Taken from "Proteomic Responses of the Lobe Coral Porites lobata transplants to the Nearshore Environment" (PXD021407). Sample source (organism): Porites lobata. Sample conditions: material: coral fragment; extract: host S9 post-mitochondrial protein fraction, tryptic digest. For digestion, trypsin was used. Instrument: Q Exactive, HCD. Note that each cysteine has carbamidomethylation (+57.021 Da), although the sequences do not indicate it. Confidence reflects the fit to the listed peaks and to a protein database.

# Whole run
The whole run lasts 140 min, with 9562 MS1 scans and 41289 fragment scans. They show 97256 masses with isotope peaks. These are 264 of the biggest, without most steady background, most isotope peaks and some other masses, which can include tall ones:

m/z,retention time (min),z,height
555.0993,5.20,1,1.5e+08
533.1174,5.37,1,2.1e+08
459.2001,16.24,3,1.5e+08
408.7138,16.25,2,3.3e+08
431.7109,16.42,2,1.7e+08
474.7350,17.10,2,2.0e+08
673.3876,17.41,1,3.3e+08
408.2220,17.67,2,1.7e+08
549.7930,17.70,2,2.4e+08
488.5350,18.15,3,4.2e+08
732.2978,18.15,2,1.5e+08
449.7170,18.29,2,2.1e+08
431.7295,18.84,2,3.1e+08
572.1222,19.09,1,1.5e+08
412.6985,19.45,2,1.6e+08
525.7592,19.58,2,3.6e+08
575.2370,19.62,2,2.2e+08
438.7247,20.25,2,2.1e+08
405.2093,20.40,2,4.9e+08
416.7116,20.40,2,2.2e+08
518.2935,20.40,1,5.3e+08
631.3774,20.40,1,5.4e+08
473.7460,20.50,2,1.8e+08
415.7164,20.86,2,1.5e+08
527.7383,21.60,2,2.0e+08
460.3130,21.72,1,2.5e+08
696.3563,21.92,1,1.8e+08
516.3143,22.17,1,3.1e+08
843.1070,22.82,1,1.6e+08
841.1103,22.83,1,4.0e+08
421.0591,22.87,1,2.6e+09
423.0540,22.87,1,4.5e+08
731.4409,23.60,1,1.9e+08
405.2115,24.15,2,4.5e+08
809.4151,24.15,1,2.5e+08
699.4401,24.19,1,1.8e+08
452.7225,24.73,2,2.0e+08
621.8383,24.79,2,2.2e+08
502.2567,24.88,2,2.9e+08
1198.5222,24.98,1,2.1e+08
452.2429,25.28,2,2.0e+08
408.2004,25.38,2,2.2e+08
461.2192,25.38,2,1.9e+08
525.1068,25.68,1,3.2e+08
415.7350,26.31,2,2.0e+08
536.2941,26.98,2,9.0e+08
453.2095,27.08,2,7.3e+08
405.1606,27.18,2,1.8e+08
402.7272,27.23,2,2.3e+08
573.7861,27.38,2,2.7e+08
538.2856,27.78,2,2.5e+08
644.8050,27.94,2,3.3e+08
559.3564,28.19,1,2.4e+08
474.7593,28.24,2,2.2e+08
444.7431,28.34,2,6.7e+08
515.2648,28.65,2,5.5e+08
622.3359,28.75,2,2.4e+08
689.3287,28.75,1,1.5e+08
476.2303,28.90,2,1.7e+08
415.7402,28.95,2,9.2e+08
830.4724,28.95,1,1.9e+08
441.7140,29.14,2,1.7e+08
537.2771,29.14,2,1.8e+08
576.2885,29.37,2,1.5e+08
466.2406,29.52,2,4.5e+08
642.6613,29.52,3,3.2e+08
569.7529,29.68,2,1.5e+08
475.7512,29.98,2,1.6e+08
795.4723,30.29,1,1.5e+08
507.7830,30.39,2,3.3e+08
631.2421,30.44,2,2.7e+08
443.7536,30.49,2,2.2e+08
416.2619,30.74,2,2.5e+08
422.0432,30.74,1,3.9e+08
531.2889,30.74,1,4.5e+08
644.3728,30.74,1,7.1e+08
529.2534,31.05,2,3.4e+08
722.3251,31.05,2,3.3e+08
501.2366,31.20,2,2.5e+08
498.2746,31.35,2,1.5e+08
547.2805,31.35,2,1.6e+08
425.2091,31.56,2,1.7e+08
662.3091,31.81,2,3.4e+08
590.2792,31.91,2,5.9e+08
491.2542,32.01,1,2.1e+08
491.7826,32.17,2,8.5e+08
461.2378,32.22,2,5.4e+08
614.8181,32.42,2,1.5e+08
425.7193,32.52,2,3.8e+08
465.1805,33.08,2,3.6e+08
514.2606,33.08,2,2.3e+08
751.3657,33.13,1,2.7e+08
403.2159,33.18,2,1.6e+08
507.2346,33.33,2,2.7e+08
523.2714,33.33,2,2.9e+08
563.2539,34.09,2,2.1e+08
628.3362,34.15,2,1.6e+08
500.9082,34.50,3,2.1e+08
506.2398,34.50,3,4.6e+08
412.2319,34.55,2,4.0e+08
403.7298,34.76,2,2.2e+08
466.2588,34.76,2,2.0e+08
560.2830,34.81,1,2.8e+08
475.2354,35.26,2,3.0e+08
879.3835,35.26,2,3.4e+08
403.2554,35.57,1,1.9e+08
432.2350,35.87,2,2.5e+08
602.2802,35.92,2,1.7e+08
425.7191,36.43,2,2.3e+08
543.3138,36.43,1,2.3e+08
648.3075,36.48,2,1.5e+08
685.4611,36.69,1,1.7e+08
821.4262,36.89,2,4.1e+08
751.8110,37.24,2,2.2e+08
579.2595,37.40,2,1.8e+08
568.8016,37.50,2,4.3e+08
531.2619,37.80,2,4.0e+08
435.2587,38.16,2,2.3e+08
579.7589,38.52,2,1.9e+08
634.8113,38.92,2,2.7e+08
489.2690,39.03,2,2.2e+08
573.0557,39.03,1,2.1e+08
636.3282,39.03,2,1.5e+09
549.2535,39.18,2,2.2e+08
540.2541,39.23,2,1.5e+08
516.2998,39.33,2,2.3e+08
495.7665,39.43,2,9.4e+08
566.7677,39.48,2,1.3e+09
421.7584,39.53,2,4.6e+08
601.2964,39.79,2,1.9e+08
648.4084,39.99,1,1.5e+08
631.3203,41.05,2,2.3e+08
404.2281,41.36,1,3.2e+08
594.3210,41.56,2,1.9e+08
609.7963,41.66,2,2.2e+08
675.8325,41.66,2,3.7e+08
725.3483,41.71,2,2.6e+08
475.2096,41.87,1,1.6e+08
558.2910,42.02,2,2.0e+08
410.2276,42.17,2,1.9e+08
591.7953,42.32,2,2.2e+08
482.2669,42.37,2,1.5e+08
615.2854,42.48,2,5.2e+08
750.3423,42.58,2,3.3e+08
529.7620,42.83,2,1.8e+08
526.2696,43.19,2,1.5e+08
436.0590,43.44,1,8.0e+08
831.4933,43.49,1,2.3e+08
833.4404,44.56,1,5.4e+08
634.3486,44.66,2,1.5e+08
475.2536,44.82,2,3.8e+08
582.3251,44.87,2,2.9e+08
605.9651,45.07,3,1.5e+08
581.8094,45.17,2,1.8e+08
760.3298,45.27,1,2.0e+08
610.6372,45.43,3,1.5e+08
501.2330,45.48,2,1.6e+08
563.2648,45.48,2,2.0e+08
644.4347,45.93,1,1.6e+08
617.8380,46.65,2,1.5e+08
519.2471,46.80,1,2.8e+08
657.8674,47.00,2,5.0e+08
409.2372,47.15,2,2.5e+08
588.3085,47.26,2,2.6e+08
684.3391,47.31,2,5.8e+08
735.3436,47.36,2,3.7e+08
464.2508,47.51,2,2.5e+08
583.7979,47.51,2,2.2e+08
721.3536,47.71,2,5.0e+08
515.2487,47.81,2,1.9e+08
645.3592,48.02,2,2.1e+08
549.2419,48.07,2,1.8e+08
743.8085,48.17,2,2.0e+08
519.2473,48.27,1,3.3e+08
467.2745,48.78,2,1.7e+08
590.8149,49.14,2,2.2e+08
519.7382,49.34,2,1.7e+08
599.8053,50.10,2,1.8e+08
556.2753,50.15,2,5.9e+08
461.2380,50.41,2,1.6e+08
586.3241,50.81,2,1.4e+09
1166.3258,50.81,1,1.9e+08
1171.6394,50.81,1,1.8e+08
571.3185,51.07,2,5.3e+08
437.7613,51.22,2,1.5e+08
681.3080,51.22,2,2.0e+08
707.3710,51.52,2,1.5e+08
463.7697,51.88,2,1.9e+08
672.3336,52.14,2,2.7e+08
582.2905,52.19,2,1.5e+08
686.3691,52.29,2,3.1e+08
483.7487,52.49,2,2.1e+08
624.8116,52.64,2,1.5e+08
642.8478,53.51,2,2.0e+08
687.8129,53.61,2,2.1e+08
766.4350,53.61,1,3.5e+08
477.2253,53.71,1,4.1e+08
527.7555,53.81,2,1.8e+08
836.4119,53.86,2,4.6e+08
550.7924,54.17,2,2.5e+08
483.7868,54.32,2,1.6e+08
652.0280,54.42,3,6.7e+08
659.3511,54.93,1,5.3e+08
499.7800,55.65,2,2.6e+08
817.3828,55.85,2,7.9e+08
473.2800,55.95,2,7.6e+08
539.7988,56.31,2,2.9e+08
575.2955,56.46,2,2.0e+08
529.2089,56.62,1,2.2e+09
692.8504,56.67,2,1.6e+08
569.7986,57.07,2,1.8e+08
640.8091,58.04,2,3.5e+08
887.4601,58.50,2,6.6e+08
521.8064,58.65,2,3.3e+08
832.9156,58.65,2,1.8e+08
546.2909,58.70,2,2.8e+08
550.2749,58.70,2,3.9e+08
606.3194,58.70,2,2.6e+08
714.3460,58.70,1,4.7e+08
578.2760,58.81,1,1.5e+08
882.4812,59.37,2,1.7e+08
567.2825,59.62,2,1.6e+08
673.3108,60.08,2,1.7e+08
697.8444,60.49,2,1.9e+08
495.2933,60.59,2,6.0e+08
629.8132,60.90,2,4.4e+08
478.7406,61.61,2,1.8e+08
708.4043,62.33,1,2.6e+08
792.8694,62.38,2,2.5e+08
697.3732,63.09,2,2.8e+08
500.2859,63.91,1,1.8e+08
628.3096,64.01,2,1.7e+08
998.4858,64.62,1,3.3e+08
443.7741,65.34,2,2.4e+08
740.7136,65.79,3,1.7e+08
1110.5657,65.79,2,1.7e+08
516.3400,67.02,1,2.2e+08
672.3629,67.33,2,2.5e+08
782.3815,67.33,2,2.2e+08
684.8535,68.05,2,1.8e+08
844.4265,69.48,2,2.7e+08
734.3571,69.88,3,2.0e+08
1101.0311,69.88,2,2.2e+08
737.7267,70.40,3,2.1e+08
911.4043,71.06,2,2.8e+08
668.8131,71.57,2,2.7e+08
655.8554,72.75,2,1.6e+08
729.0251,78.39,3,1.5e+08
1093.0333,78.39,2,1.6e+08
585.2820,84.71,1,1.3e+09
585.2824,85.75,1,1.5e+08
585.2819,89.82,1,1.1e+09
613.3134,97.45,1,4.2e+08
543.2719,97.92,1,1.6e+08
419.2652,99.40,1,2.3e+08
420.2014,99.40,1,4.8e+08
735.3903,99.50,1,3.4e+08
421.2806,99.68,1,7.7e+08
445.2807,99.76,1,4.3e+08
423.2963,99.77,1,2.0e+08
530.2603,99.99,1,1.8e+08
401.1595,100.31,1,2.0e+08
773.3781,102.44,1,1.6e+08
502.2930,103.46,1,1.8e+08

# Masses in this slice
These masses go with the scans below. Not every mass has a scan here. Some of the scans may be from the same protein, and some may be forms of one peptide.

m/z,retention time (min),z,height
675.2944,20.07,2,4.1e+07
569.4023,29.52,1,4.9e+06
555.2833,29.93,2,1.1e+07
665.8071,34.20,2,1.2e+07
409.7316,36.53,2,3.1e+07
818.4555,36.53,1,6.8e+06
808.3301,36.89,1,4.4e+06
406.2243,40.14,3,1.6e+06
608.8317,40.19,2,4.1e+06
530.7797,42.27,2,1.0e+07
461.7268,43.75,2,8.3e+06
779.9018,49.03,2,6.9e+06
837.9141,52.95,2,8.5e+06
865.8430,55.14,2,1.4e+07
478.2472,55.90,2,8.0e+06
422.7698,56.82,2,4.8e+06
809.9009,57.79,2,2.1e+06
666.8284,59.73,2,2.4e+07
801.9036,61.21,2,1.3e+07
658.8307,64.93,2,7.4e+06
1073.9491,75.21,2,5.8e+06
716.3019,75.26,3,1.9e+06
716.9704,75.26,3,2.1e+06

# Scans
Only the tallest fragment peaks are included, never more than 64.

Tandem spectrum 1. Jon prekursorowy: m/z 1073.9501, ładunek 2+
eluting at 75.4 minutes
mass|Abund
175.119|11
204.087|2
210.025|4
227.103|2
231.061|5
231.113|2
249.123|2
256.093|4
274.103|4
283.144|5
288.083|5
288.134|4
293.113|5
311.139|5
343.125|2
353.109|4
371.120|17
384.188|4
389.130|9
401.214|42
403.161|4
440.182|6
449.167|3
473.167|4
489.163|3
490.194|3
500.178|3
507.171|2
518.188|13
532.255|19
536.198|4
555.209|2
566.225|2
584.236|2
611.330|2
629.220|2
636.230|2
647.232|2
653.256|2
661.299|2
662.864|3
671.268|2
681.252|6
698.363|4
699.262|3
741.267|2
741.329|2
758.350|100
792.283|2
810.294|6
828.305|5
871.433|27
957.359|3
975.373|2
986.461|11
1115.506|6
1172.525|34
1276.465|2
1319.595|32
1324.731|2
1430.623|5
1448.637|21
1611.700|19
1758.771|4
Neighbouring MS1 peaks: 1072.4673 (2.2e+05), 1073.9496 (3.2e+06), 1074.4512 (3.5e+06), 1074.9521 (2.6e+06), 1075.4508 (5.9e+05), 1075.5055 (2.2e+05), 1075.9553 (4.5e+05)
Putative peptide: DDGTFYEFGEDIPEMPER
Reliability: 0.99
Next best: none found
From: Asparagine--tRNA ligase, cytoplasmic (PLOB_00018740, A0ABN8NH93)
Peak assignments: 758.350 y6 | 401.214 y3 | 1172.525 y10 | 1319.595 y11 | 871.433 y7 | 1448.637 y12 | 532.255 y4 | 1611.700 y13 | 371.120 b4-H2O | 518.188 b5-H2O | 986.461 y8 | 175.119 y1 | 389.130 b4 | 810.294 b7-H2O | 440.182 int(FYE) | 1115.506 y9 | 681.252 b6-H2O | 293.113 int(YE) | 828.305 b7 | 283.144 int(FY-CO) | 288.083 b3 | 311.139 int(FY) | 231.061 b2 | 1430.623 y12-H2O | 274.103 int(DGT) | 384.188 y3-NH3 | 256.093 int(DGT-H2O) | 536.198 b5 | 1758.771 y14 | 699.262 b6 | 957.359 b8-H2O | 449.167 int(FGED) | 975.373 b8 | 1276.465 b11 | 661.299 y5 | 584.236 int(PEMPE) | 231.113 int(TF-H2O) | 249.123 int(TF) | 741.329 y6-NH3 | 671.268 a6 | 227.103 int(PE)

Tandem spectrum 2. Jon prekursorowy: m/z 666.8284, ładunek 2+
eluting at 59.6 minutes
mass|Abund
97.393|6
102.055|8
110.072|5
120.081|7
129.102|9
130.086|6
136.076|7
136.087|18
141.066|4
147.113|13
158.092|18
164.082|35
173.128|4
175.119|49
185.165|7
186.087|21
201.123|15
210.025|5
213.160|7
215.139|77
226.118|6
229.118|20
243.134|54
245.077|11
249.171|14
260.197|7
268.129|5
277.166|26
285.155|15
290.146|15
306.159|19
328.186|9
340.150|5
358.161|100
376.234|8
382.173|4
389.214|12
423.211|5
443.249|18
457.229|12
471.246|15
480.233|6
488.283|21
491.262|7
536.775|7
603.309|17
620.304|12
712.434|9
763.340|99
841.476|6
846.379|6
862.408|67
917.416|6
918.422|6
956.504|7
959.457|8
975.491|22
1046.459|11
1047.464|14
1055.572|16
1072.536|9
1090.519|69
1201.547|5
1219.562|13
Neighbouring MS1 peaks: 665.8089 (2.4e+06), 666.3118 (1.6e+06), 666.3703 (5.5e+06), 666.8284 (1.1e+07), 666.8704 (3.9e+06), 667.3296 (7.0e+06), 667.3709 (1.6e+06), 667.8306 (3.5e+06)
Putative peptide: IEDLVCDVVDR
Reliability: 0.99
Next best: none found
From: Asparagine--tRNA ligase, cytoplasmic (PLOB_00018740, A0ABN8NH93)
Peak assignments: 358.161 b3 | 763.340 y6 | 215.139 a2 | 1090.519 y9 | 862.408 y7 | 243.134 b2 | 175.119 y1 | 975.491 y8 | 488.283 y4 | 229.118 int(DL) | 443.249 a4 | 158.092 y1-NH3 | 603.309 y5 | 201.123 int(DL-CO) | 471.246 b4 | 290.146 y2 | 1219.562 y10 | 389.214 y3 | 457.229 int(EDLV) | 245.077 int(ED) | 328.186 int(DLV) | 102.055 immonium E | 185.165 int(LV-CO) | 213.160 int(LV) | 340.150 b3-H2O | 1201.547 y10-H2O | 382.173 y6++

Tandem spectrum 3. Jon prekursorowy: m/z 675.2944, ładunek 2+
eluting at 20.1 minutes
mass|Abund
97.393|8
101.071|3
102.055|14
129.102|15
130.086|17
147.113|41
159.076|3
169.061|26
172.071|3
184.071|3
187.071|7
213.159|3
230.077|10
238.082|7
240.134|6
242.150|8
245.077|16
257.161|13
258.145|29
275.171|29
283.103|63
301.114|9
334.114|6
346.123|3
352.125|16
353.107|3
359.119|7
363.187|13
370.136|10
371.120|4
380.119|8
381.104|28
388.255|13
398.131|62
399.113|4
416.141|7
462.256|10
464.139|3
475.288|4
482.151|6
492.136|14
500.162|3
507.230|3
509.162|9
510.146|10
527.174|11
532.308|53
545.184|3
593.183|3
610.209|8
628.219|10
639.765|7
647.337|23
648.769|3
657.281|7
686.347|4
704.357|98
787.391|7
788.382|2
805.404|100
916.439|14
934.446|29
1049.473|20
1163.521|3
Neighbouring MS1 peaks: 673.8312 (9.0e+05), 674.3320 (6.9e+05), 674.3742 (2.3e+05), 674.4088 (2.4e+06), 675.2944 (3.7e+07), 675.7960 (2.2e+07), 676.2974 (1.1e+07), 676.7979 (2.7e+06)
Putative peptide: EGNDETGDGSLQK
Reliability: 0.99
Next best: none found
From: Asparagine--tRNA ligase, cytoplasmic (PLOB_00018740, A0ABN8NH93)
Peak assignments: 805.404 y8 | 704.357 y7 | 283.103 b3-H2O | 398.131 b4-H2O | 532.308 y5 | 147.113 y1 | 934.446 y9 | 275.171 y2 | 258.145 y2-NH3 | 169.061 b2-H2O | 647.337 y6 | 1049.473 y10 | 130.086 y1-NH3 | 245.077 int(DE) | 129.102 y1-H2O | 916.439 y9-H2O | 102.055 a1 | 388.255 y3 | 257.161 y2-H2O | 527.174 b5-H2O | 628.219 b6-H2O | 230.077 int(ND) | 301.114 b3 | 242.150 int(LQ) | 359.119 int(NDE) | 416.141 b4 | 787.391 y8-H2O | 187.071 b2 | 686.347 y7-H2O | 399.113 b4-NH3 | 475.288 y4 | 172.071 int(GN) | 101.071 immonium Q | 545.184 b5 | 346.123 int(DET) | 1163.521 y11 | 159.076 a2 | 788.382 y8-NH3

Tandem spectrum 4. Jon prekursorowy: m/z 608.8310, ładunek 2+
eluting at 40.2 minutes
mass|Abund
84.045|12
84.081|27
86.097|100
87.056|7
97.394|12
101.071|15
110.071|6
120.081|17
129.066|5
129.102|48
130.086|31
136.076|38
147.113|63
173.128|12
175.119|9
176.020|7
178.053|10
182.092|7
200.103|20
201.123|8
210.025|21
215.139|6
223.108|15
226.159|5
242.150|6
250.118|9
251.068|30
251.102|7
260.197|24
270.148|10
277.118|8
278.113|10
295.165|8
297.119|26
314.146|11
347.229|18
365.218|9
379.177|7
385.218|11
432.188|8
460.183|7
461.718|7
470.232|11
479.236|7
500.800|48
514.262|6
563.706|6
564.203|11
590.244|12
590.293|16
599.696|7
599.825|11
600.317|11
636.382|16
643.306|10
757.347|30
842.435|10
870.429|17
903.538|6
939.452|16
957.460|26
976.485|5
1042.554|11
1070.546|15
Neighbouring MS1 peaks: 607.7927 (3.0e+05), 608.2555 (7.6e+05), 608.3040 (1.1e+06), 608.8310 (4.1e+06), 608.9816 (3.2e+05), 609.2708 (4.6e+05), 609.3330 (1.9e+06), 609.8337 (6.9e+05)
Putative peptide: RLDEENISLK
Reliability: 0.99
Next best: none found
From: Uncharacterized protein (PLOB_00015224, A0ABN8R568)
Peak assignments: 86.097 immonium L/I | 147.113 y1 | 129.102 y1-H2O | 130.086 y1-NH3 | 757.347 b6 | 84.081 immonium K-NH3 | 957.460 b8 | 260.197 y2 | 347.229 y3 | 870.429 b7 | 939.452 b8-H2O | 1070.546 b9 | 173.128 int(IS-CO) | 84.045 immonium E-H2O | 600.317 parent-NH3++ | 385.218 b3 | 599.825 parent-H2O++ | 1042.554 a9 | 470.232 b8-H2O++ | 842.435 a7 | 643.306 b5 | 201.123 int(IS) | 479.236 b8++ | 379.177 b6++ | 87.056 immonium N | 514.262 b4

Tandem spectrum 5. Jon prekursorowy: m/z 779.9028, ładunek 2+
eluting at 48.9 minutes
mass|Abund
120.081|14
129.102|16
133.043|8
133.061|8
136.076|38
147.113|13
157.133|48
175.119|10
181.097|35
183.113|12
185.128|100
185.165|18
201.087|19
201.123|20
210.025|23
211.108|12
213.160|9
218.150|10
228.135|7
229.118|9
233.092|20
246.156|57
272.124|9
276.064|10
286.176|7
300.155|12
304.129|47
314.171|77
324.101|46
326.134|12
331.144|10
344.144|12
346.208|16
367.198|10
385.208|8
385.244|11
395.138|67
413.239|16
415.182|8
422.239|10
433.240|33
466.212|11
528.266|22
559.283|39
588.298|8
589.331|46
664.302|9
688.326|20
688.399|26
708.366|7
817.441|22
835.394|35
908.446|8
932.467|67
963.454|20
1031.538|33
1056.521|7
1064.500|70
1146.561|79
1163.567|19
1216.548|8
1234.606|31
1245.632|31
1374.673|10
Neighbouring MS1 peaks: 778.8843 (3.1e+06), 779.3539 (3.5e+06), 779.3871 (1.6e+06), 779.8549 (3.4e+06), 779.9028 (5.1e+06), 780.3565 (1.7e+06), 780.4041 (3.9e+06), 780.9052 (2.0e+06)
Putative peptide: LAEVDVDEVGVSGAAK
Reliability: 0.99
Next best: none found
From: EF-hand domain-containing protein (PLOB_00039665, A0ABN8MZT0)
Peak assignments: 185.128 b2 | 1146.561 y12 | 314.171 b3 | 932.467 y10 | 157.133 a2 | 589.331 y7 | 433.240 y5 | 1031.538 y11 | 1245.632 y13 | 688.399 y8 | 528.266 b5 | 817.441 y9 | 201.123 y2-NH3 | 201.087 int(AE) | 413.239 b4 | 346.208 y4 | 129.102 y1-H2O | 147.113 y1 | 344.144 int(EVD) | 211.108 int(EV-H2O) | 326.134 int(EVD-H2O) | 300.155 int(AEV) | 385.244 a4 | 218.150 y2 | 1374.673 y14 | 229.118 int(EV) | 415.182 int(AEVD) | 385.208 int(EVGV) | 286.176 a3
Apparently also in the isolation window: YCAVTQFEPTDAR (2+), giving 175.119 y1 | 246.156 y2 | 324.101 b2 | 395.138 b3 | 559.283 y5 | 688.326 y6 | 835.394 y7 | 963.454 y8 | 1064.500 y9 | 1163.567 y10 | 1234.606 y11

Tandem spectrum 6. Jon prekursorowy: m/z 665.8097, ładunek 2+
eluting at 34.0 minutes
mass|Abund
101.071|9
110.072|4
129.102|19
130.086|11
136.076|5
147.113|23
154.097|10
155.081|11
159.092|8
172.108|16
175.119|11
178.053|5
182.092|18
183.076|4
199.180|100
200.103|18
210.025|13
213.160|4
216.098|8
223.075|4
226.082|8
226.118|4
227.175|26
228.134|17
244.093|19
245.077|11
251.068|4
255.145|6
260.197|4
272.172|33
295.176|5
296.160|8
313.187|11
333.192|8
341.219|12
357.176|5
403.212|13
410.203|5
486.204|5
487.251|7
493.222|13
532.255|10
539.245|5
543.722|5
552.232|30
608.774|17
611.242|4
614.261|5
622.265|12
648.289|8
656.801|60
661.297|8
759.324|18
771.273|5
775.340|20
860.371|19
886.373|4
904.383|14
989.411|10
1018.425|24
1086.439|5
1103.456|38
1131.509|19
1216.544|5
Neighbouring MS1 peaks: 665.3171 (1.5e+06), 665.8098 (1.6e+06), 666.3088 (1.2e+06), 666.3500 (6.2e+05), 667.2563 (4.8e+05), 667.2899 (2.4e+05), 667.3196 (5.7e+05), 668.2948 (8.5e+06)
Putative peptide: QALNENEEMPR
Reliability: 0.99
Next best: none found
From: EF-hand domain-containing protein (PLOB_00039665, A0ABN8MZT0)
Peak assignments: 656.801 parent-H2O++ | 272.172 y2 | 1018.425 y8 | 775.340 y6 | 1131.509 y9 | 182.092 b2-H2O | 200.103 b2 | 172.108 a2 | 904.383 y7 | 403.212 y3 | 175.119 y1 | 313.187 b3 | 532.255 y4 | 101.071 a1 | 661.297 y5 | 296.160 b3-NH3 | 255.145 y2-NH3 | 539.245 b5-NH3 | 295.176 b3-H2O | 410.203 b4-NH3 | 357.176 int(LNE) | 886.373 y7-H2O | 183.076 b2-NH3

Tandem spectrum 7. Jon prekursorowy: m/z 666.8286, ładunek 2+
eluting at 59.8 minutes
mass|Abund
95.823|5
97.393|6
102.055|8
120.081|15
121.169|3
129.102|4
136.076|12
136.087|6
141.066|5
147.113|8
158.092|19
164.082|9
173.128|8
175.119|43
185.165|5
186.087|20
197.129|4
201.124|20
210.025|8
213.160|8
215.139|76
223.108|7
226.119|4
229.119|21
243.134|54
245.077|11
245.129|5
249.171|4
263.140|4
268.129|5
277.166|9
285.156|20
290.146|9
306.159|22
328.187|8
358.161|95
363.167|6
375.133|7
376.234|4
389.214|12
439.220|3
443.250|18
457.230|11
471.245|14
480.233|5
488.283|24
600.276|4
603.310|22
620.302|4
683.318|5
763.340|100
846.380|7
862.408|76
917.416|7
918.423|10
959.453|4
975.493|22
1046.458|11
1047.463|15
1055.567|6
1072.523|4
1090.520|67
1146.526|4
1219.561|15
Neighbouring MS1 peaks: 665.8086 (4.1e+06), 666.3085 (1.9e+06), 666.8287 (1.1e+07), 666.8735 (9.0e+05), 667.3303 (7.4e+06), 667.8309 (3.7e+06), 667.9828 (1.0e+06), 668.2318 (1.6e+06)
The same precursor as scan 2 and at about the same time. Shared peaks include scan 2's y3, y4, y5, y6, y7, y8, y9 and y10.
Putative peptide: IEDLVCDVVDR
Reliability: 0.99
Next best: none found
From: Asparagine--tRNA ligase, cytoplasmic (PLOB_00018740, A0ABN8NH93)
Peak assignments: 763.340 y6 | 358.161 b3 | 862.408 y7 | 215.139 a2 | 1090.520 y9 | 243.134 b2 | 175.119 y1 | 488.283 y4 | 603.310 y5 | 975.493 y8 | 229.119 int(DL) | 201.124 int(DL-CO) | 158.092 y1-NH3 | 443.250 a4 | 1219.561 y10 | 471.245 b4 | 389.214 y3 | 245.077 int(ED) | 457.230 int(EDLV) | 290.146 y2 | 213.160 int(LV) | 102.055 immonium E | 328.187 int(DLV) | 375.133 int(VCD) | 185.165 int(LV-CO)

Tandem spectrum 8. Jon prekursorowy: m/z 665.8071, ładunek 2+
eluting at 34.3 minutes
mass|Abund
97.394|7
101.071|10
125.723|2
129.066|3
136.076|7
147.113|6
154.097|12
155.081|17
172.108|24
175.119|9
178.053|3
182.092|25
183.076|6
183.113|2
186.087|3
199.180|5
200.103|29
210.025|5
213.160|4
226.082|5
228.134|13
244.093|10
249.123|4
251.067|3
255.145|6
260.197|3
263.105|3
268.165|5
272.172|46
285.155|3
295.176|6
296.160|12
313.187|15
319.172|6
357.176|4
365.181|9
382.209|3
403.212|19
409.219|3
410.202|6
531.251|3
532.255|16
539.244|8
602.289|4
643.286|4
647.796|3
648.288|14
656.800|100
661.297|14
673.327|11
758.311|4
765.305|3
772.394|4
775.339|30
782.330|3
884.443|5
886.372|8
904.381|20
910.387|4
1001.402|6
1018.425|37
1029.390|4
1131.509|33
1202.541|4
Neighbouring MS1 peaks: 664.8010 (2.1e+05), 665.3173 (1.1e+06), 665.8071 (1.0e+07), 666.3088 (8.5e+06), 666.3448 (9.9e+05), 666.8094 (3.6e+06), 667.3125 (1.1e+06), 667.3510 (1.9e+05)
The same precursor as scan 6 and at about the same time. Shared peaks include scan 6's y2, y3, y4, y5, y6, y7, y8 and y9.
Putative peptide: QALNENEEMPR
Reliability: 0.99
Next best: none found
From: EF-hand domain-containing protein (PLOB_00039665, A0ABN8MZT0)
Peak assignments: 656.800 parent-H2O++ | 272.172 y2 | 1018.425 y8 | 1131.509 y9 | 775.339 y6 | 200.103 b2 | 182.092 b2-H2O | 172.108 a2 | 904.381 y7 | 403.212 y3 | 532.255 y4 | 313.187 b3 | 661.297 y5 | 228.134 int(LN) | 296.160 b3-NH3 | 244.093 int(NE) | 101.071 a1 | 175.119 y1 | 886.372 y7-H2O | 539.244 b5-NH3 | 295.176 b3-H2O | 183.076 b2-NH3 | 410.202 b4-NH3 | 255.145 y2-NH3 | 1001.402 y8-NH3 | 226.082 int(NE-H2O) | 1202.541 y10 | 758.311 y6-NH3 | 357.176 int(LNE) | 643.286 y5-H2O | 910.387 b8-H2O | 782.330 b7-NH3 | 409.219 b4-H2O

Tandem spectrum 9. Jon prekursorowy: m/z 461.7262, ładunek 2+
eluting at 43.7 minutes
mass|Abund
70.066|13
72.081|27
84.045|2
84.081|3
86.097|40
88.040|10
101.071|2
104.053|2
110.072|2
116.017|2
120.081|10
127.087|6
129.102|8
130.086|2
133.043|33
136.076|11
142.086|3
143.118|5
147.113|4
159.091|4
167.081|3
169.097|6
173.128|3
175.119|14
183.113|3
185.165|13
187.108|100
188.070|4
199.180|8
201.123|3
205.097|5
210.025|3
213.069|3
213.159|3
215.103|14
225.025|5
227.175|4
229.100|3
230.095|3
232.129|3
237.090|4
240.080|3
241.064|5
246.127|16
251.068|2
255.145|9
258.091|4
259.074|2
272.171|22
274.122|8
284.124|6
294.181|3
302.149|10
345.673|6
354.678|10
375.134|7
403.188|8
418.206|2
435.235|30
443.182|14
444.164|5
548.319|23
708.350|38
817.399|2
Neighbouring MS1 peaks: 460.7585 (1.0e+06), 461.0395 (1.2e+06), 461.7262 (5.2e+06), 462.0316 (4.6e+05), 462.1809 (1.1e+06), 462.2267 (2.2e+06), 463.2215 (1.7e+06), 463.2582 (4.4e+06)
Putative peptide: DVCLYPR
Reliability: 0.75
Next best: none found
From: Asparagine--tRNA ligase, cytoplasmic (PLOB_00018740, A0ABN8NH93), if the peptide is right
Peak assignments: 187.108 a2 | 86.097 immonium L/I | 708.350 y5 | 133.043 immonium C(cam) | 435.235 y3 | 72.081 immonium V | 548.319 y4 | 272.171 y2 | 246.127 int(CL-CO) | 175.119 y1 | 215.103 b2 | 70.066 immonium P | 136.076 immonium Y | 88.040 a1 | 354.678 y5++ | 255.145 y2-NH3 | 274.122 int(CL) | 375.134 b3 | 418.206 y3-NH3

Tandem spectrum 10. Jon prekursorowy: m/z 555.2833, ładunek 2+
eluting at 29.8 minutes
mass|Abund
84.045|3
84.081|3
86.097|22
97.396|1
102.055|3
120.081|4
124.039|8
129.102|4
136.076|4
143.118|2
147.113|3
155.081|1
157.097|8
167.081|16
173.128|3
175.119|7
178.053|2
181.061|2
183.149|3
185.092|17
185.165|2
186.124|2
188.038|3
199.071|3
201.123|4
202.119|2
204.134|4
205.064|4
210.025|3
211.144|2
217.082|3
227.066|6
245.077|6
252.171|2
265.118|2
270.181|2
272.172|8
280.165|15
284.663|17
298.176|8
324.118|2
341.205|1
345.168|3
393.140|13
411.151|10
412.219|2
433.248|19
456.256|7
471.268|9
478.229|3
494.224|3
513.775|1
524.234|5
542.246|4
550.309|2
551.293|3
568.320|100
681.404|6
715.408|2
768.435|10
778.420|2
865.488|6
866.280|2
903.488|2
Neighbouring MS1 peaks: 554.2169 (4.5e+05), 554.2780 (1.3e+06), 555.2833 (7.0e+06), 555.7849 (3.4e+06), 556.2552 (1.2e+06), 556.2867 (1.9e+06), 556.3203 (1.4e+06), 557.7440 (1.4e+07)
Putative peptide: EDPSLPPAQR
Reliability: 0.99
Next best: none found
From: Asparagine--tRNA ligase, cytoplasmic (PLOB_00018740, A0ABN8NH93)
Peak assignments: 568.320 y5 | 86.097 immonium L/I | 433.248 y8++ | 185.092 int(PS) | 284.663 y5++ | 167.081 int(PS-H2O) | 280.165 int(PSL-H2O) | 411.151 b4-H2O | 768.435 y7 | 471.268 y4 | 298.176 int(PSL) | 157.097 int(PS-CO) | 175.119 y1 | 681.404 y6 | 865.488 y8 | 227.066 b2-H2O | 245.077 b2 | 524.234 b5-H2O | 201.123 int(SL) | 542.246 b5 | 84.045 immonium E-H2O | 183.149 int(LP-CO) | 173.128 int(SL-CO) | 217.082 a2 | 102.055 a1 | 551.293 y5-NH3 | 211.144 int(LP) | 324.118 b3-H2O | 341.205 y6++

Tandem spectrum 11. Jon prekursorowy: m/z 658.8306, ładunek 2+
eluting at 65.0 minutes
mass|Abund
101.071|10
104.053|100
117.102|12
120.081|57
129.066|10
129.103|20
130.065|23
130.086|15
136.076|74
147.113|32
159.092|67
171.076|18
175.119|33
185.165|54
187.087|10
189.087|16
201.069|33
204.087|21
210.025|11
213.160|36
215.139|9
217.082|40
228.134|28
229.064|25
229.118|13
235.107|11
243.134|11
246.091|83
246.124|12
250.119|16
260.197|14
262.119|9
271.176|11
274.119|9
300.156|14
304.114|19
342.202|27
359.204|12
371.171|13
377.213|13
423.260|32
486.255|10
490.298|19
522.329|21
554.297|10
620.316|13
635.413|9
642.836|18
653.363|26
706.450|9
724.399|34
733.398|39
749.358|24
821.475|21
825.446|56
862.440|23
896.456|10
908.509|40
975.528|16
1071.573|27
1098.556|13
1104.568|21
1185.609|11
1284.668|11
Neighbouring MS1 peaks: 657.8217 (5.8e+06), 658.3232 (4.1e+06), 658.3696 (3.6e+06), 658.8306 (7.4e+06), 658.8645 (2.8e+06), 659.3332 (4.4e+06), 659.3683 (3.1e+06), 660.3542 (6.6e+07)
Putative peptide: MNYSDAIVYLK
Reliability: 0.99
Next best: none found
From: Asparagine--tRNA ligase, cytoplasmic (PLOB_00018740, A0ABN8NH93)
Peak assignments: 104.053 immonium M | 246.091 b2 | 136.076 immonium Y | 908.509 y8 | 147.113 y1 | 423.260 y3 | 1071.573 y9 | 229.064 b2-NH3 | 522.329 y4 | 821.475 y7 | 129.103 y1-H2O | 130.086 y1-NH3 | 260.197 y2 | 300.156 int(DAI) | 1185.609 y10 | 706.450 y6 | 635.413 y5

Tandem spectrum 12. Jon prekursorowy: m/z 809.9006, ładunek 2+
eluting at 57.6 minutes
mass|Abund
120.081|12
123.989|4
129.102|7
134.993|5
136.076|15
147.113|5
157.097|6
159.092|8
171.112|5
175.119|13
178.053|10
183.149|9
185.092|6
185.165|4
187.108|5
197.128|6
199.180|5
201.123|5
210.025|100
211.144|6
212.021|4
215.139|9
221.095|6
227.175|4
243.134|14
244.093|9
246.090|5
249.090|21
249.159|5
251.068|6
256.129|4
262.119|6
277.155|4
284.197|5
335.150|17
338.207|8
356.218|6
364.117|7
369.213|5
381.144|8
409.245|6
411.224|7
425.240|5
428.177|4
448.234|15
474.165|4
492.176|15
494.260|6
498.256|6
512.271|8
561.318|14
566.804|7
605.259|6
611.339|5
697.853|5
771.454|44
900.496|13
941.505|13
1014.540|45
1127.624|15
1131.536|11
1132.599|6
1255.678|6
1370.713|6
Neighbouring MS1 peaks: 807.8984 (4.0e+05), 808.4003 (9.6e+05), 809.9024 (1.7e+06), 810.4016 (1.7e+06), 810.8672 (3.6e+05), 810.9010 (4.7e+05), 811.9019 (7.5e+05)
Putative peptide: M(+15.99)TDQINEPILLCR
Reliability: 0.99
Next best: none found
From: Asparagine--tRNA ligase, cytoplasmic (PLOB_00018740, A0ABN8NH93)
Peak assignments: 1014.540 y8 | 771.454 y6 | 249.090 b2 | 335.150 y2 | 492.176 b4 | 448.234 y3 | 1127.624 y9 | 561.318 y4 | 900.496 y7 | 175.119 y1 | 364.117 b3 | 185.092 b2-CH4SO | 605.259 b5 | 1370.713 y11 | 1255.678 y10 | 221.095 a2 | 474.165 b4-H2O | 428.177 b4-CH4SO

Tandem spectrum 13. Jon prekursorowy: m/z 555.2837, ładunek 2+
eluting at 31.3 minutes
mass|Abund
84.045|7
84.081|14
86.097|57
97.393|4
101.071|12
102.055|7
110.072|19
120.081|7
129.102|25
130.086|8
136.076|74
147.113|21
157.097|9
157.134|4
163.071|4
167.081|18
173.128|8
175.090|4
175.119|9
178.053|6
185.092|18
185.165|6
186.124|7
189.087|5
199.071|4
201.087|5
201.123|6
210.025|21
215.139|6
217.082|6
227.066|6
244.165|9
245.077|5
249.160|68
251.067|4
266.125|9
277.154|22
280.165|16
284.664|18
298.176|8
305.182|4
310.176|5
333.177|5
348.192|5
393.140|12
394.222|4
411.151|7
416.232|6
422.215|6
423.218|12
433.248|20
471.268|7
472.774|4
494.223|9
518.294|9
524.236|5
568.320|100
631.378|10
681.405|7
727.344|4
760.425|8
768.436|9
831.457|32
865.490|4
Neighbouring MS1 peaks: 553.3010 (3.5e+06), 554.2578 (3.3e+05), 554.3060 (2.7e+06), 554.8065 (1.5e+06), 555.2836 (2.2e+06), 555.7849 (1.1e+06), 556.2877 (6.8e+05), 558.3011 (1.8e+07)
Same precursor as scan 10. Shared peaks include scan 10's y1, y4, y5, y5++, y6, y7, y8 and y8++.
Putative peptide: EDPSLPPAQR
Reliability: 0.99
Next best: none found
From: Asparagine--tRNA ligase, cytoplasmic (PLOB_00018740, A0ABN8NH93)
Peak assignments: 568.320 y5 | 86.097 immonium L/I | 433.248 y8++ | 284.664 y5++ | 280.165 int(PSL-H2O) | 101.071 immonium Q | 768.436 y7 | 175.119 y1 | 298.176 int(PSL) | 471.268 y4 | 411.151 b4-H2O | 84.045 immonium E-H2O | 681.405 y6 | 102.055 a1 | 227.066 b2-H2O | 217.082 a2 | 524.236 b5-H2O | 245.077 b2 | 865.490 y8

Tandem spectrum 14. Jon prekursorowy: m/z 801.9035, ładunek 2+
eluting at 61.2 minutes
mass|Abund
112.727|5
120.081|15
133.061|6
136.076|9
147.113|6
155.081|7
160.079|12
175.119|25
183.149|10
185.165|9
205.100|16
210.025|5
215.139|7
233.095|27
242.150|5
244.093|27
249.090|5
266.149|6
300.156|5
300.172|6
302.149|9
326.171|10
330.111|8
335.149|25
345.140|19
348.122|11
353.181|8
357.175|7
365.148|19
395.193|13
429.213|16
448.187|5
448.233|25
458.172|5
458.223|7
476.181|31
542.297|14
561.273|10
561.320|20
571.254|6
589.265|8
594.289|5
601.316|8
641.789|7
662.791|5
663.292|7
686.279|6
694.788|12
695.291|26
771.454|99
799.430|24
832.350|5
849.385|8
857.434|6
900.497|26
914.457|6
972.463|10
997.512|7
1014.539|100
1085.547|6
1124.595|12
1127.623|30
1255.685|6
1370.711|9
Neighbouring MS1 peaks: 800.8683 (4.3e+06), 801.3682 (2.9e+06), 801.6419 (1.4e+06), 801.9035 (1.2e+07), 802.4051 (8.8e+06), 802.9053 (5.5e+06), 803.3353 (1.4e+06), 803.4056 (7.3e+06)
Against scan 12, the neutral mass is about 15.99 Da lighter. The peaks in common include scan 12's y3, y4, y6, y7, y8, y9, y10 and y11. Shifted by that mass: scan 12's b2 to 233.095, b3 to 348.122, b4 to 476.181, b5 to 589.265.
Putative peptide: MTDQINEPILLCR
Reliability: 0.99
Next best: none found
From: Asparagine--tRNA ligase, cytoplasmic (PLOB_00018740, A0ABN8NH93)
Peak assignments: 1014.539 y8 | 771.454 y6 | 476.181 b4 | 1127.623 y9 | 233.095 b2 | 244.093 int(DQ) | 900.497 y7 | 175.119 y1 | 448.233 y3 | 335.149 y2 | 561.320 y4 | 345.140 int(TDQ) | 205.100 a2 | 348.122 b3 | 561.273 a5 | 1370.711 y11 | 589.265 b5 | 330.111 b3-H2O | 997.512 y8-NH3 | 357.175 int(DQI) | 458.223 int(TDQI) | 571.254 b5-H2O | 1255.685 y10 | 686.279 b6-NH3 | 448.187 a4 | 832.350 b7 | 458.172 b4-H2O | 242.150 int(QI)

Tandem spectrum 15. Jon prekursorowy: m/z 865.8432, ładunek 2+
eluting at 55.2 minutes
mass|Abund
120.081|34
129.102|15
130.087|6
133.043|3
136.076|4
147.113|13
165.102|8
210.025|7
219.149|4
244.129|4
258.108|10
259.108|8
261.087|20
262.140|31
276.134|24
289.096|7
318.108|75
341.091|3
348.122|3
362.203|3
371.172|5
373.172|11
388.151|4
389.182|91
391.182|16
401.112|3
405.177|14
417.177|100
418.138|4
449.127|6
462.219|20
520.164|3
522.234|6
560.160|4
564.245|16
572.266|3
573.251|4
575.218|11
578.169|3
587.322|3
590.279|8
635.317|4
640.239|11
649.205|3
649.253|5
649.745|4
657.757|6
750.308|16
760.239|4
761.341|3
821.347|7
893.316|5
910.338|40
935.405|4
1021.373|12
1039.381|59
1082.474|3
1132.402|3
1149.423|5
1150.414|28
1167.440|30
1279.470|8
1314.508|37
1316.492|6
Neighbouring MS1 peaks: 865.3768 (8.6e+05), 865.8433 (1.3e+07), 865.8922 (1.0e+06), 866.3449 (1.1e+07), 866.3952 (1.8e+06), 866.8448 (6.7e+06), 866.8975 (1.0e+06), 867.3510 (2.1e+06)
Putative peptide: QMNCENFPEFGDDK
Reliability: 0.30
Next best: none found
From: FZ domain-containing protein (PLOB_00036047, A0ABN8P3V3), if the peptide is right
Peak assignments: 120.081 immonium F | 262.140 y2 | 1150.414 b9 | 129.102 y1-H2O | 147.113 y1 | 1021.373 b8 | 1279.470 b10-H2O | 130.087 y1-NH3 | 760.239 b6-NH3 | 244.129 y2-H2O | 133.043 immonium C(cam) | 1132.402 b9-H2O

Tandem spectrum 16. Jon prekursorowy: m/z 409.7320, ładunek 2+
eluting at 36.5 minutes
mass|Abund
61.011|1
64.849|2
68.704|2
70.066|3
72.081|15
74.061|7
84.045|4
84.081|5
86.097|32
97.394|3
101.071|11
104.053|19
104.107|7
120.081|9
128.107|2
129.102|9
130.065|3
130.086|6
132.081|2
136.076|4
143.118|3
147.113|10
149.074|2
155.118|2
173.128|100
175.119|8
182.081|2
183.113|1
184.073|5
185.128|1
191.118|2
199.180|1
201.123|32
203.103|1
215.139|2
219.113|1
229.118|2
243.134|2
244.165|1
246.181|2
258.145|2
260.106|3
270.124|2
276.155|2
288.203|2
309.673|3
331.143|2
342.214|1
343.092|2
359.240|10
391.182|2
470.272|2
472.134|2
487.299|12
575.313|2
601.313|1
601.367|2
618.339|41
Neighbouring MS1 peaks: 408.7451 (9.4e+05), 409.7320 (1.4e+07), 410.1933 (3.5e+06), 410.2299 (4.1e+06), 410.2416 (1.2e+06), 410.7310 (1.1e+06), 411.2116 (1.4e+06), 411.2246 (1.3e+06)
Putative peptide: TVMQALR
Reliability: 0.85
Next best: none found
From: Asparagine--tRNA ligase, cytoplasmic (PLOB_00018740, A0ABN8NH93)
Peak assignments: 173.128 a2 | 618.339 y5 | 86.097 immonium L/I | 201.123 b2 | 104.053 immonium M | 72.081 immonium V | 487.299 y4 | 101.071 immonium Q | 359.240 y3 | 175.119 y1 | 74.061 a1 | 84.045 immonium Q-NH3 | 309.673 y5++ | 260.106 int(MQ) | 331.143 int(MQA) | 288.203 y2 | 470.272 y4-NH3 | 185.128 int(AL) | 183.113 b2-H2O | 601.313 y5-NH3 | 342.214 y3-NH3

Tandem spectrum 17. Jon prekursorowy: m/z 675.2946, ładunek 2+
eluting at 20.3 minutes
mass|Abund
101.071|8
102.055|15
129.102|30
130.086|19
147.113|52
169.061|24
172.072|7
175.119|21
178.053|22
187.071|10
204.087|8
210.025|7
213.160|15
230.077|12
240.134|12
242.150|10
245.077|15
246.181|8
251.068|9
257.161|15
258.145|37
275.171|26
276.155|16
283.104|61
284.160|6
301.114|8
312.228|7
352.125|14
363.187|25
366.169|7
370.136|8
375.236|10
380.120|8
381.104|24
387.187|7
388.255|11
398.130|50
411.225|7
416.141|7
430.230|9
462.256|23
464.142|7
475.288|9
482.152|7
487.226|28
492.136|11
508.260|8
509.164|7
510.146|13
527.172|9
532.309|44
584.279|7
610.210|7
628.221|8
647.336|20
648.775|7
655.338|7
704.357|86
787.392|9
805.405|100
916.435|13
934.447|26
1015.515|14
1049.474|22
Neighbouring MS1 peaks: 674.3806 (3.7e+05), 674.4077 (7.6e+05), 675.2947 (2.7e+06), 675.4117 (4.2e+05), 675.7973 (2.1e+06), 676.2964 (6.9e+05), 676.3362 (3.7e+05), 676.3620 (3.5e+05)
Same precursor as scan 3 and at about the same time. Shared peaks include that scan's y3, y4, y5, y6, y7, y8, y9 and y10.
Putative peptide: EGNDETGDGSLQK
Reliability: 0.99
Next best: none found
From: Asparagine--tRNA ligase, cytoplasmic (PLOB_00018740, A0ABN8NH93)
Peak assignments: 805.405 y8 | 704.357 y7 | 283.104 b3-H2O | 147.113 y1 | 398.130 b4-H2O | 532.309 y5 | 258.145 y2-NH3 | 129.102 y1-H2O | 934.447 y9 | 275.171 y2 | 169.061 b2-H2O | 1049.474 y10 | 647.336 y6 | 130.086 y1-NH3 | 245.077 int(DE) | 102.055 a1 | 257.161 y2-H2O | 916.435 y9-H2O | 230.077 int(ND) | 388.255 y3 | 242.150 int(LQ) | 187.071 b2 | 527.172 b5-H2O | 475.288 y4 | 787.392 y8-H2O | 101.071 immonium Q | 301.114 b3 | 628.221 b6-H2O | 416.141 b4 | 172.072 int(GN)

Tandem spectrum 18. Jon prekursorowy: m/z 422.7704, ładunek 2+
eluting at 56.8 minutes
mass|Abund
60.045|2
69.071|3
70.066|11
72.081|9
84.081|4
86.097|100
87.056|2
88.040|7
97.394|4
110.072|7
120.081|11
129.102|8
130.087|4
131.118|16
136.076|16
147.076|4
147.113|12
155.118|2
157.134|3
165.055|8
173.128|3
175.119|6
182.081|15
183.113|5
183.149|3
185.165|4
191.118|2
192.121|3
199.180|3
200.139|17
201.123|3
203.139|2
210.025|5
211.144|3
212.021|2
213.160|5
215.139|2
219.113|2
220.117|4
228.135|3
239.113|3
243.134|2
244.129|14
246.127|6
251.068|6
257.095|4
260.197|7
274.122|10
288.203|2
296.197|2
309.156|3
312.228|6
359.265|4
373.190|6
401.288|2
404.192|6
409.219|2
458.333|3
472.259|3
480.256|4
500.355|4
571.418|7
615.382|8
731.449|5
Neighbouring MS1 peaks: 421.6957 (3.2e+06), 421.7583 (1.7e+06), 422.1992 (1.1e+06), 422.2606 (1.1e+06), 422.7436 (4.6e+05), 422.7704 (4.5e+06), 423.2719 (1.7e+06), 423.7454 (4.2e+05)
Putative peptide: LCLVVIK
Reliability: 0.99
Next best: none found
From: Uncharacterized protein (PLOB_00008549, A0ABN8NA28)
Peak assignments: 86.097 immonium L/I | 147.113 y1 | 274.122 b2 | 72.081 immonium V | 129.102 y1-H2O | 571.418 y5 | 260.197 y2 | 312.228 int(LVV) | 246.127 a2 | 373.190 int(CLV) | 731.449 y6 | 359.265 y3 | 130.087 y1-NH3 | 84.081 immonium K-NH3 | 458.333 y4 | 472.259 int(CLVV)

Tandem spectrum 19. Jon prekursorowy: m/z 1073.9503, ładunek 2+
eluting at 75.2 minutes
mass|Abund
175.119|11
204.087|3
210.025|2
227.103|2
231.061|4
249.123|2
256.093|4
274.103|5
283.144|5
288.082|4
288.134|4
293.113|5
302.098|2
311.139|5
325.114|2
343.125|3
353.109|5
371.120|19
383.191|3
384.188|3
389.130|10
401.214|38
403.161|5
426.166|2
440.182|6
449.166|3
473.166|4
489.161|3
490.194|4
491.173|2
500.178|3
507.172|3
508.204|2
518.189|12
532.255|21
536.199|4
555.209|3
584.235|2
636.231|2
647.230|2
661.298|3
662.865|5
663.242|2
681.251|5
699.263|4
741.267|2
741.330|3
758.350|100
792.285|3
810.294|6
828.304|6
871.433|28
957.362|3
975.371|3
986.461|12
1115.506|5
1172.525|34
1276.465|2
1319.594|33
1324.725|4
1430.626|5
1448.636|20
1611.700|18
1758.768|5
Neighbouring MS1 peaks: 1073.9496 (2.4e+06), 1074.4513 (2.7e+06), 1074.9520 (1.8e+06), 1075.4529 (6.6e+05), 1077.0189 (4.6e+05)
The same precursor as scan 1 and at about the same time. The peaks in common include that scan's y7, y8, y9, y10, y11, y12, y13 and y14.
Putative peptide: DDGTFYEFGEDIPEMPER
Reliability: 0.99
Next best: none found
From: Asparagine--tRNA ligase, cytoplasmic (PLOB_00018740, A0ABN8NH93)
Peak assignments: 758.350 y6 | 401.214 y3 | 1172.525 y10 | 1319.594 y11 | 871.433 y7 | 532.255 y4 | 1448.636 y12 | 371.120 b4-H2O | 1611.700 y13 | 986.461 y8 | 518.189 b5-H2O | 175.119 y1 | 389.130 b4 | 810.294 b7-H2O | 440.182 int(FYE) | 828.304 b7 | 681.251 b6-H2O | 311.139 int(FY) | 1115.506 y9 | 283.144 int(FY-CO) | 1430.626 y12-H2O | 1758.768 y14 | 274.103 int(DGT) | 293.113 int(YE) | 256.093 int(DGT-H2O) | 231.061 b2 | 536.199 b5 | 699.263 b6 | 288.082 b3 | 384.188 y3-NH3 | 449.166 int(FGED) | 661.298 y5 | 975.371 b8 | 957.362 b8-H2O | 741.330 y6-NH3 | 1276.465 b11 | 584.235 int(PEMPE) | 302.098 int(GED) | 227.103 int(PE) | 249.123 int(TF) | 508.204 a5

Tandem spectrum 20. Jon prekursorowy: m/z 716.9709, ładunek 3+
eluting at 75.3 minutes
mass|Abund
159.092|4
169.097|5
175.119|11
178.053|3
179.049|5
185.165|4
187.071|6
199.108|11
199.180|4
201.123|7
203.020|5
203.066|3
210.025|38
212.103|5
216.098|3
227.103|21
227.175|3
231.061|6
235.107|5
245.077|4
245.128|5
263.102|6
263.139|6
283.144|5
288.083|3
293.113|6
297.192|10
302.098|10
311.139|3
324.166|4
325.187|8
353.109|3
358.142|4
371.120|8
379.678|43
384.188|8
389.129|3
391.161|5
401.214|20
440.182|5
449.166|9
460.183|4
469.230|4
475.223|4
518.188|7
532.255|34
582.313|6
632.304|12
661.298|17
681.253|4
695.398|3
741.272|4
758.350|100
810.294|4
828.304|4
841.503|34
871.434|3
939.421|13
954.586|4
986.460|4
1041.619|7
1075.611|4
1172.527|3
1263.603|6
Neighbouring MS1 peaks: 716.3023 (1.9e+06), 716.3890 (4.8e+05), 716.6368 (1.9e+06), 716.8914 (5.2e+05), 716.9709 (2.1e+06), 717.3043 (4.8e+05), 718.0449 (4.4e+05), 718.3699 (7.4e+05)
Putative peptide: DDGTFYEFGEDIPEMPER isolated at M+2
Reliability: 0.99
Next best: none found
From: Asparagine--tRNA ligase, cytoplasmic (PLOB_00018740, A0ABN8NH93)
Peak assignments: 758.350 y6 | 379.678 y6++ | 532.255 y4 | 227.103 int(PE) | 401.214 y3 | 661.298 y5 | 199.108 int(PE-CO) | 175.119 y1 | 302.098 int(GED) | 449.166 int(FGED) | 371.120 b4-H2O | 384.188 y3-NH3 | 518.188 b5-H2O | 187.071 int(GE) | 293.113 int(YE) | 231.061 b2 | 440.182 int(FYE) | 283.144 int(FY-CO) | 810.294 b7-H2O | 828.304 b7 | 358.142 int(PEM) | 681.253 b6-H2O | 986.460 y8 | 245.077 int(ED) | 871.434 y7 | 389.129 b4 | 311.139 int(FY) | 203.066 a2 | 288.083 b3 | 1172.527 y10

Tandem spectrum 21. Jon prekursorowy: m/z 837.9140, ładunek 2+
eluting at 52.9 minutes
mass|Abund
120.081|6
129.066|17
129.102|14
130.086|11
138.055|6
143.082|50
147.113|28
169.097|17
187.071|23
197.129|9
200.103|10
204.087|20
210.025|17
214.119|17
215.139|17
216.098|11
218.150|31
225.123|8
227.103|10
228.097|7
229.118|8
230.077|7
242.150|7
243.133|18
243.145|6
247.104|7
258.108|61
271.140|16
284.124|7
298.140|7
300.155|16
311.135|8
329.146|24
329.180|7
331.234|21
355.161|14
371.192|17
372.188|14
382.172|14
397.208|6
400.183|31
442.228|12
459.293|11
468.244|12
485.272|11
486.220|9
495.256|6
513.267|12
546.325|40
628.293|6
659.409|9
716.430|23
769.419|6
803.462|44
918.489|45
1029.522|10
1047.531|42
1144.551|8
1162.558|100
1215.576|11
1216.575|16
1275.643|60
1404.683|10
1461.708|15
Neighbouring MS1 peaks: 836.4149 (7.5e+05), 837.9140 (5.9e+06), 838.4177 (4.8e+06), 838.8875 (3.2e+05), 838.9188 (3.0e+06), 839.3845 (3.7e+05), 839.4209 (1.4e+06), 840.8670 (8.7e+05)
Putative peptide: AAAGELDEDSGLSQLAK
Reliability: 0.99
Next best: none found
From: EF-hand domain-containing protein (PLOB_00039665, A0ABN8MZT0)
Peak assignments: 1162.558 y11 | 258.108 int(AGE) | 1275.643 y12 | 143.082 b2 | 918.489 y9 | 803.462 y8 | 1047.531 y10 | 546.325 y5 | 218.150 y2 | 400.183 b5 | 147.113 y1 | 329.146 int(AAGE) | 716.430 y7 | 187.071 int(GE) | 331.234 y3 | 243.133 int(EL) | 214.119 b3 | 215.139 int(EL-CO) | 371.192 int(AGEL) | 129.066 int(AG) | 271.140 b4 | 300.155 int(GEL) | 1461.708 y14 | 129.102 y1-H2O | 372.188 a5 | 382.172 b5-H2O | 513.267 b6 | 130.086 y1-NH3 | 216.098 int(SQ) | 459.293 y4 | 485.272 a6 | 1404.683 y13 | 200.103 int(AAG) | 1029.522 y10-H2O | 659.409 y6 | 1144.551 y11-H2O | 229.118 int(LD) | 225.123 int(EL-H2O) | 329.180 int(LSQ) | 242.150 int(QL) | 628.293 b7 | 495.256 b6-H2O | 243.145 a4

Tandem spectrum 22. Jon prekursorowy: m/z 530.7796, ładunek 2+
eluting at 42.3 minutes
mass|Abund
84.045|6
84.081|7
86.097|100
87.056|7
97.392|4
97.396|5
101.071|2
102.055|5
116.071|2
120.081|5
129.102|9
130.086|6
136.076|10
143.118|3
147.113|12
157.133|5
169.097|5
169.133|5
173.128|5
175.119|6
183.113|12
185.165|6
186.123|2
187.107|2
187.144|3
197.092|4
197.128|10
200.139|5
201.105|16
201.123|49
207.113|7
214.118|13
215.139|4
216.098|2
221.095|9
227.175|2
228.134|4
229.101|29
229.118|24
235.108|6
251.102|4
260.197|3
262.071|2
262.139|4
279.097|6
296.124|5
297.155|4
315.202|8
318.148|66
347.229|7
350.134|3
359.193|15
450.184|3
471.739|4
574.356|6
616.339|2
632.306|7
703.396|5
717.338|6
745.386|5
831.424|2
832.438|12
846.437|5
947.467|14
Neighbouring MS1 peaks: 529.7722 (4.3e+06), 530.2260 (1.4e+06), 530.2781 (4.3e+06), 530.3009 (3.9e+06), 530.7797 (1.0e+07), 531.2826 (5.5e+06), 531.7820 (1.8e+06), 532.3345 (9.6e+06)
Relative to scan 4, this peptide measures about 156.10 Da lighter. Recurring here: scan 4's y1, y2 and y3. Moved by the same mass: scan 4's b3 to 229.118 (b2 here).
Putative peptide: LDEENISLK
Reliability: 0.99
Next best: none found
From: Uncharacterized protein (PLOB_00015224, A0ABN8R568)
Peak assignments: 86.097 immonium L/I | 201.123 a2 | 229.118 b2 | 947.467 y8 | 832.438 y7 | 147.113 y1 | 129.102 y1-H2O | 347.229 y3 | 87.056 immonium N | 84.081 immonium K-NH3 | 130.086 y1-NH3 | 84.045 immonium E-H2O | 574.356 y5 | 703.396 y6 | 102.055 immonium E | 260.197 y2

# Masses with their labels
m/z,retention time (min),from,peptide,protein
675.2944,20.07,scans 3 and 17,EGNDETGDGSLQK,"Asparagine--tRNA ligase, cytoplasmic (A0ABN8NH93)"
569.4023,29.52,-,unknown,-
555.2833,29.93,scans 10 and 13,EDPSLPPAQR,"Asparagine--tRNA ligase, cytoplasmic (A0ABN8NH93)"
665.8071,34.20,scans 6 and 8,QALNENEEMPR,EF-hand domain-containing protein (A0ABN8MZT0)
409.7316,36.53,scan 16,TVMQALR,"Asparagine--tRNA ligase, cytoplasmic (A0ABN8NH93)"
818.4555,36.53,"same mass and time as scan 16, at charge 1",TVMQALR,"Asparagine--tRNA ligase, cytoplasmic (A0ABN8NH93)"
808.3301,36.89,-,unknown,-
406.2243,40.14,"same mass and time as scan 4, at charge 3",RLDEENISLK,Uncharacterized protein (A0ABN8R568)
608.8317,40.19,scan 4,RLDEENISLK,Uncharacterized protein (A0ABN8R568)
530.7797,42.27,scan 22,LDEENISLK,Uncharacterized protein (A0ABN8R568)
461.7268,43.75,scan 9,DVCLYPR (uncertain),"Asparagine--tRNA ligase, cytoplasmic (A0ABN8NH93), if the peptide is right"
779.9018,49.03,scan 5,LAEVDVDEVGVSGAAK,EF-hand domain-containing protein (A0ABN8MZT0)
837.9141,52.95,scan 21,AAAGELDEDSGLSQLAK,EF-hand domain-containing protein (A0ABN8MZT0)
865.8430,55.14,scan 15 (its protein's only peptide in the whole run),QMNCENFPEFGDDK (only a guess),"FZ domain-containing protein (A0ABN8P3V3), if the peptide is right (rests on one peptide)"
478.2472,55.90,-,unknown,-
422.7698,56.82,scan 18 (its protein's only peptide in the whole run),LCLVVIK,Uncharacterized protein (A0ABN8NA28) (rests on one peptide)
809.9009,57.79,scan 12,M(+15.99)TDQINEPILLCR,"Asparagine--tRNA ligase, cytoplasmic (A0ABN8NH93)"
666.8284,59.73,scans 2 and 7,IEDLVCDVVDR,"Asparagine--tRNA ligase, cytoplasmic (A0ABN8NH93)"
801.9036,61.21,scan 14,MTDQINEPILLCR,"Asparagine--tRNA ligase, cytoplasmic (A0ABN8NH93)"
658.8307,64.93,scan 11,MNYSDAIVYLK,"Asparagine--tRNA ligase, cytoplasmic (A0ABN8NH93)"
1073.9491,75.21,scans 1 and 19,DDGTFYEFGEDIPEMPER,"Asparagine--tRNA ligase, cytoplasmic (A0ABN8NH93)"
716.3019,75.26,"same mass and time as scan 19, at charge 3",DDGTFYEFGEDIPEMPER,"Asparagine--tRNA ligase, cytoplasmic (A0ABN8NH93)"
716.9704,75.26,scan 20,DDGTFYEFGEDIPEMPER isolated at M+2,"Asparagine--tRNA ligase, cytoplasmic (A0ABN8NH93)"

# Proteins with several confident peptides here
- Scans 1, 2, 3, 7, 10, 11, 12, 13, 14, 16, 17, 19 and 20: 7 peptides of Asparagine--tRNA ligase, cytoplasmic (PLOB_00018740, A0ABN8NH93). These scans cover residues 71-83, 87-93, 165-174, 414-424, 451-461, 468-485 and 487-499 of its 608 residues. Scan 9 may belong here too.
- Scans 4 and 22: 2 peptides of Uncharacterized protein (PLOB_00015224, A0ABN8R568). These scans cover residues 1561-1570 of its 2789 residues.
- Scans 5, 6, 8 and 21: 3 peptides of EF-hand domain-containing protein (PLOB_00039665, A0ABN8MZT0). These scans cover residues 15-25 and 111-143 of its 193 residues.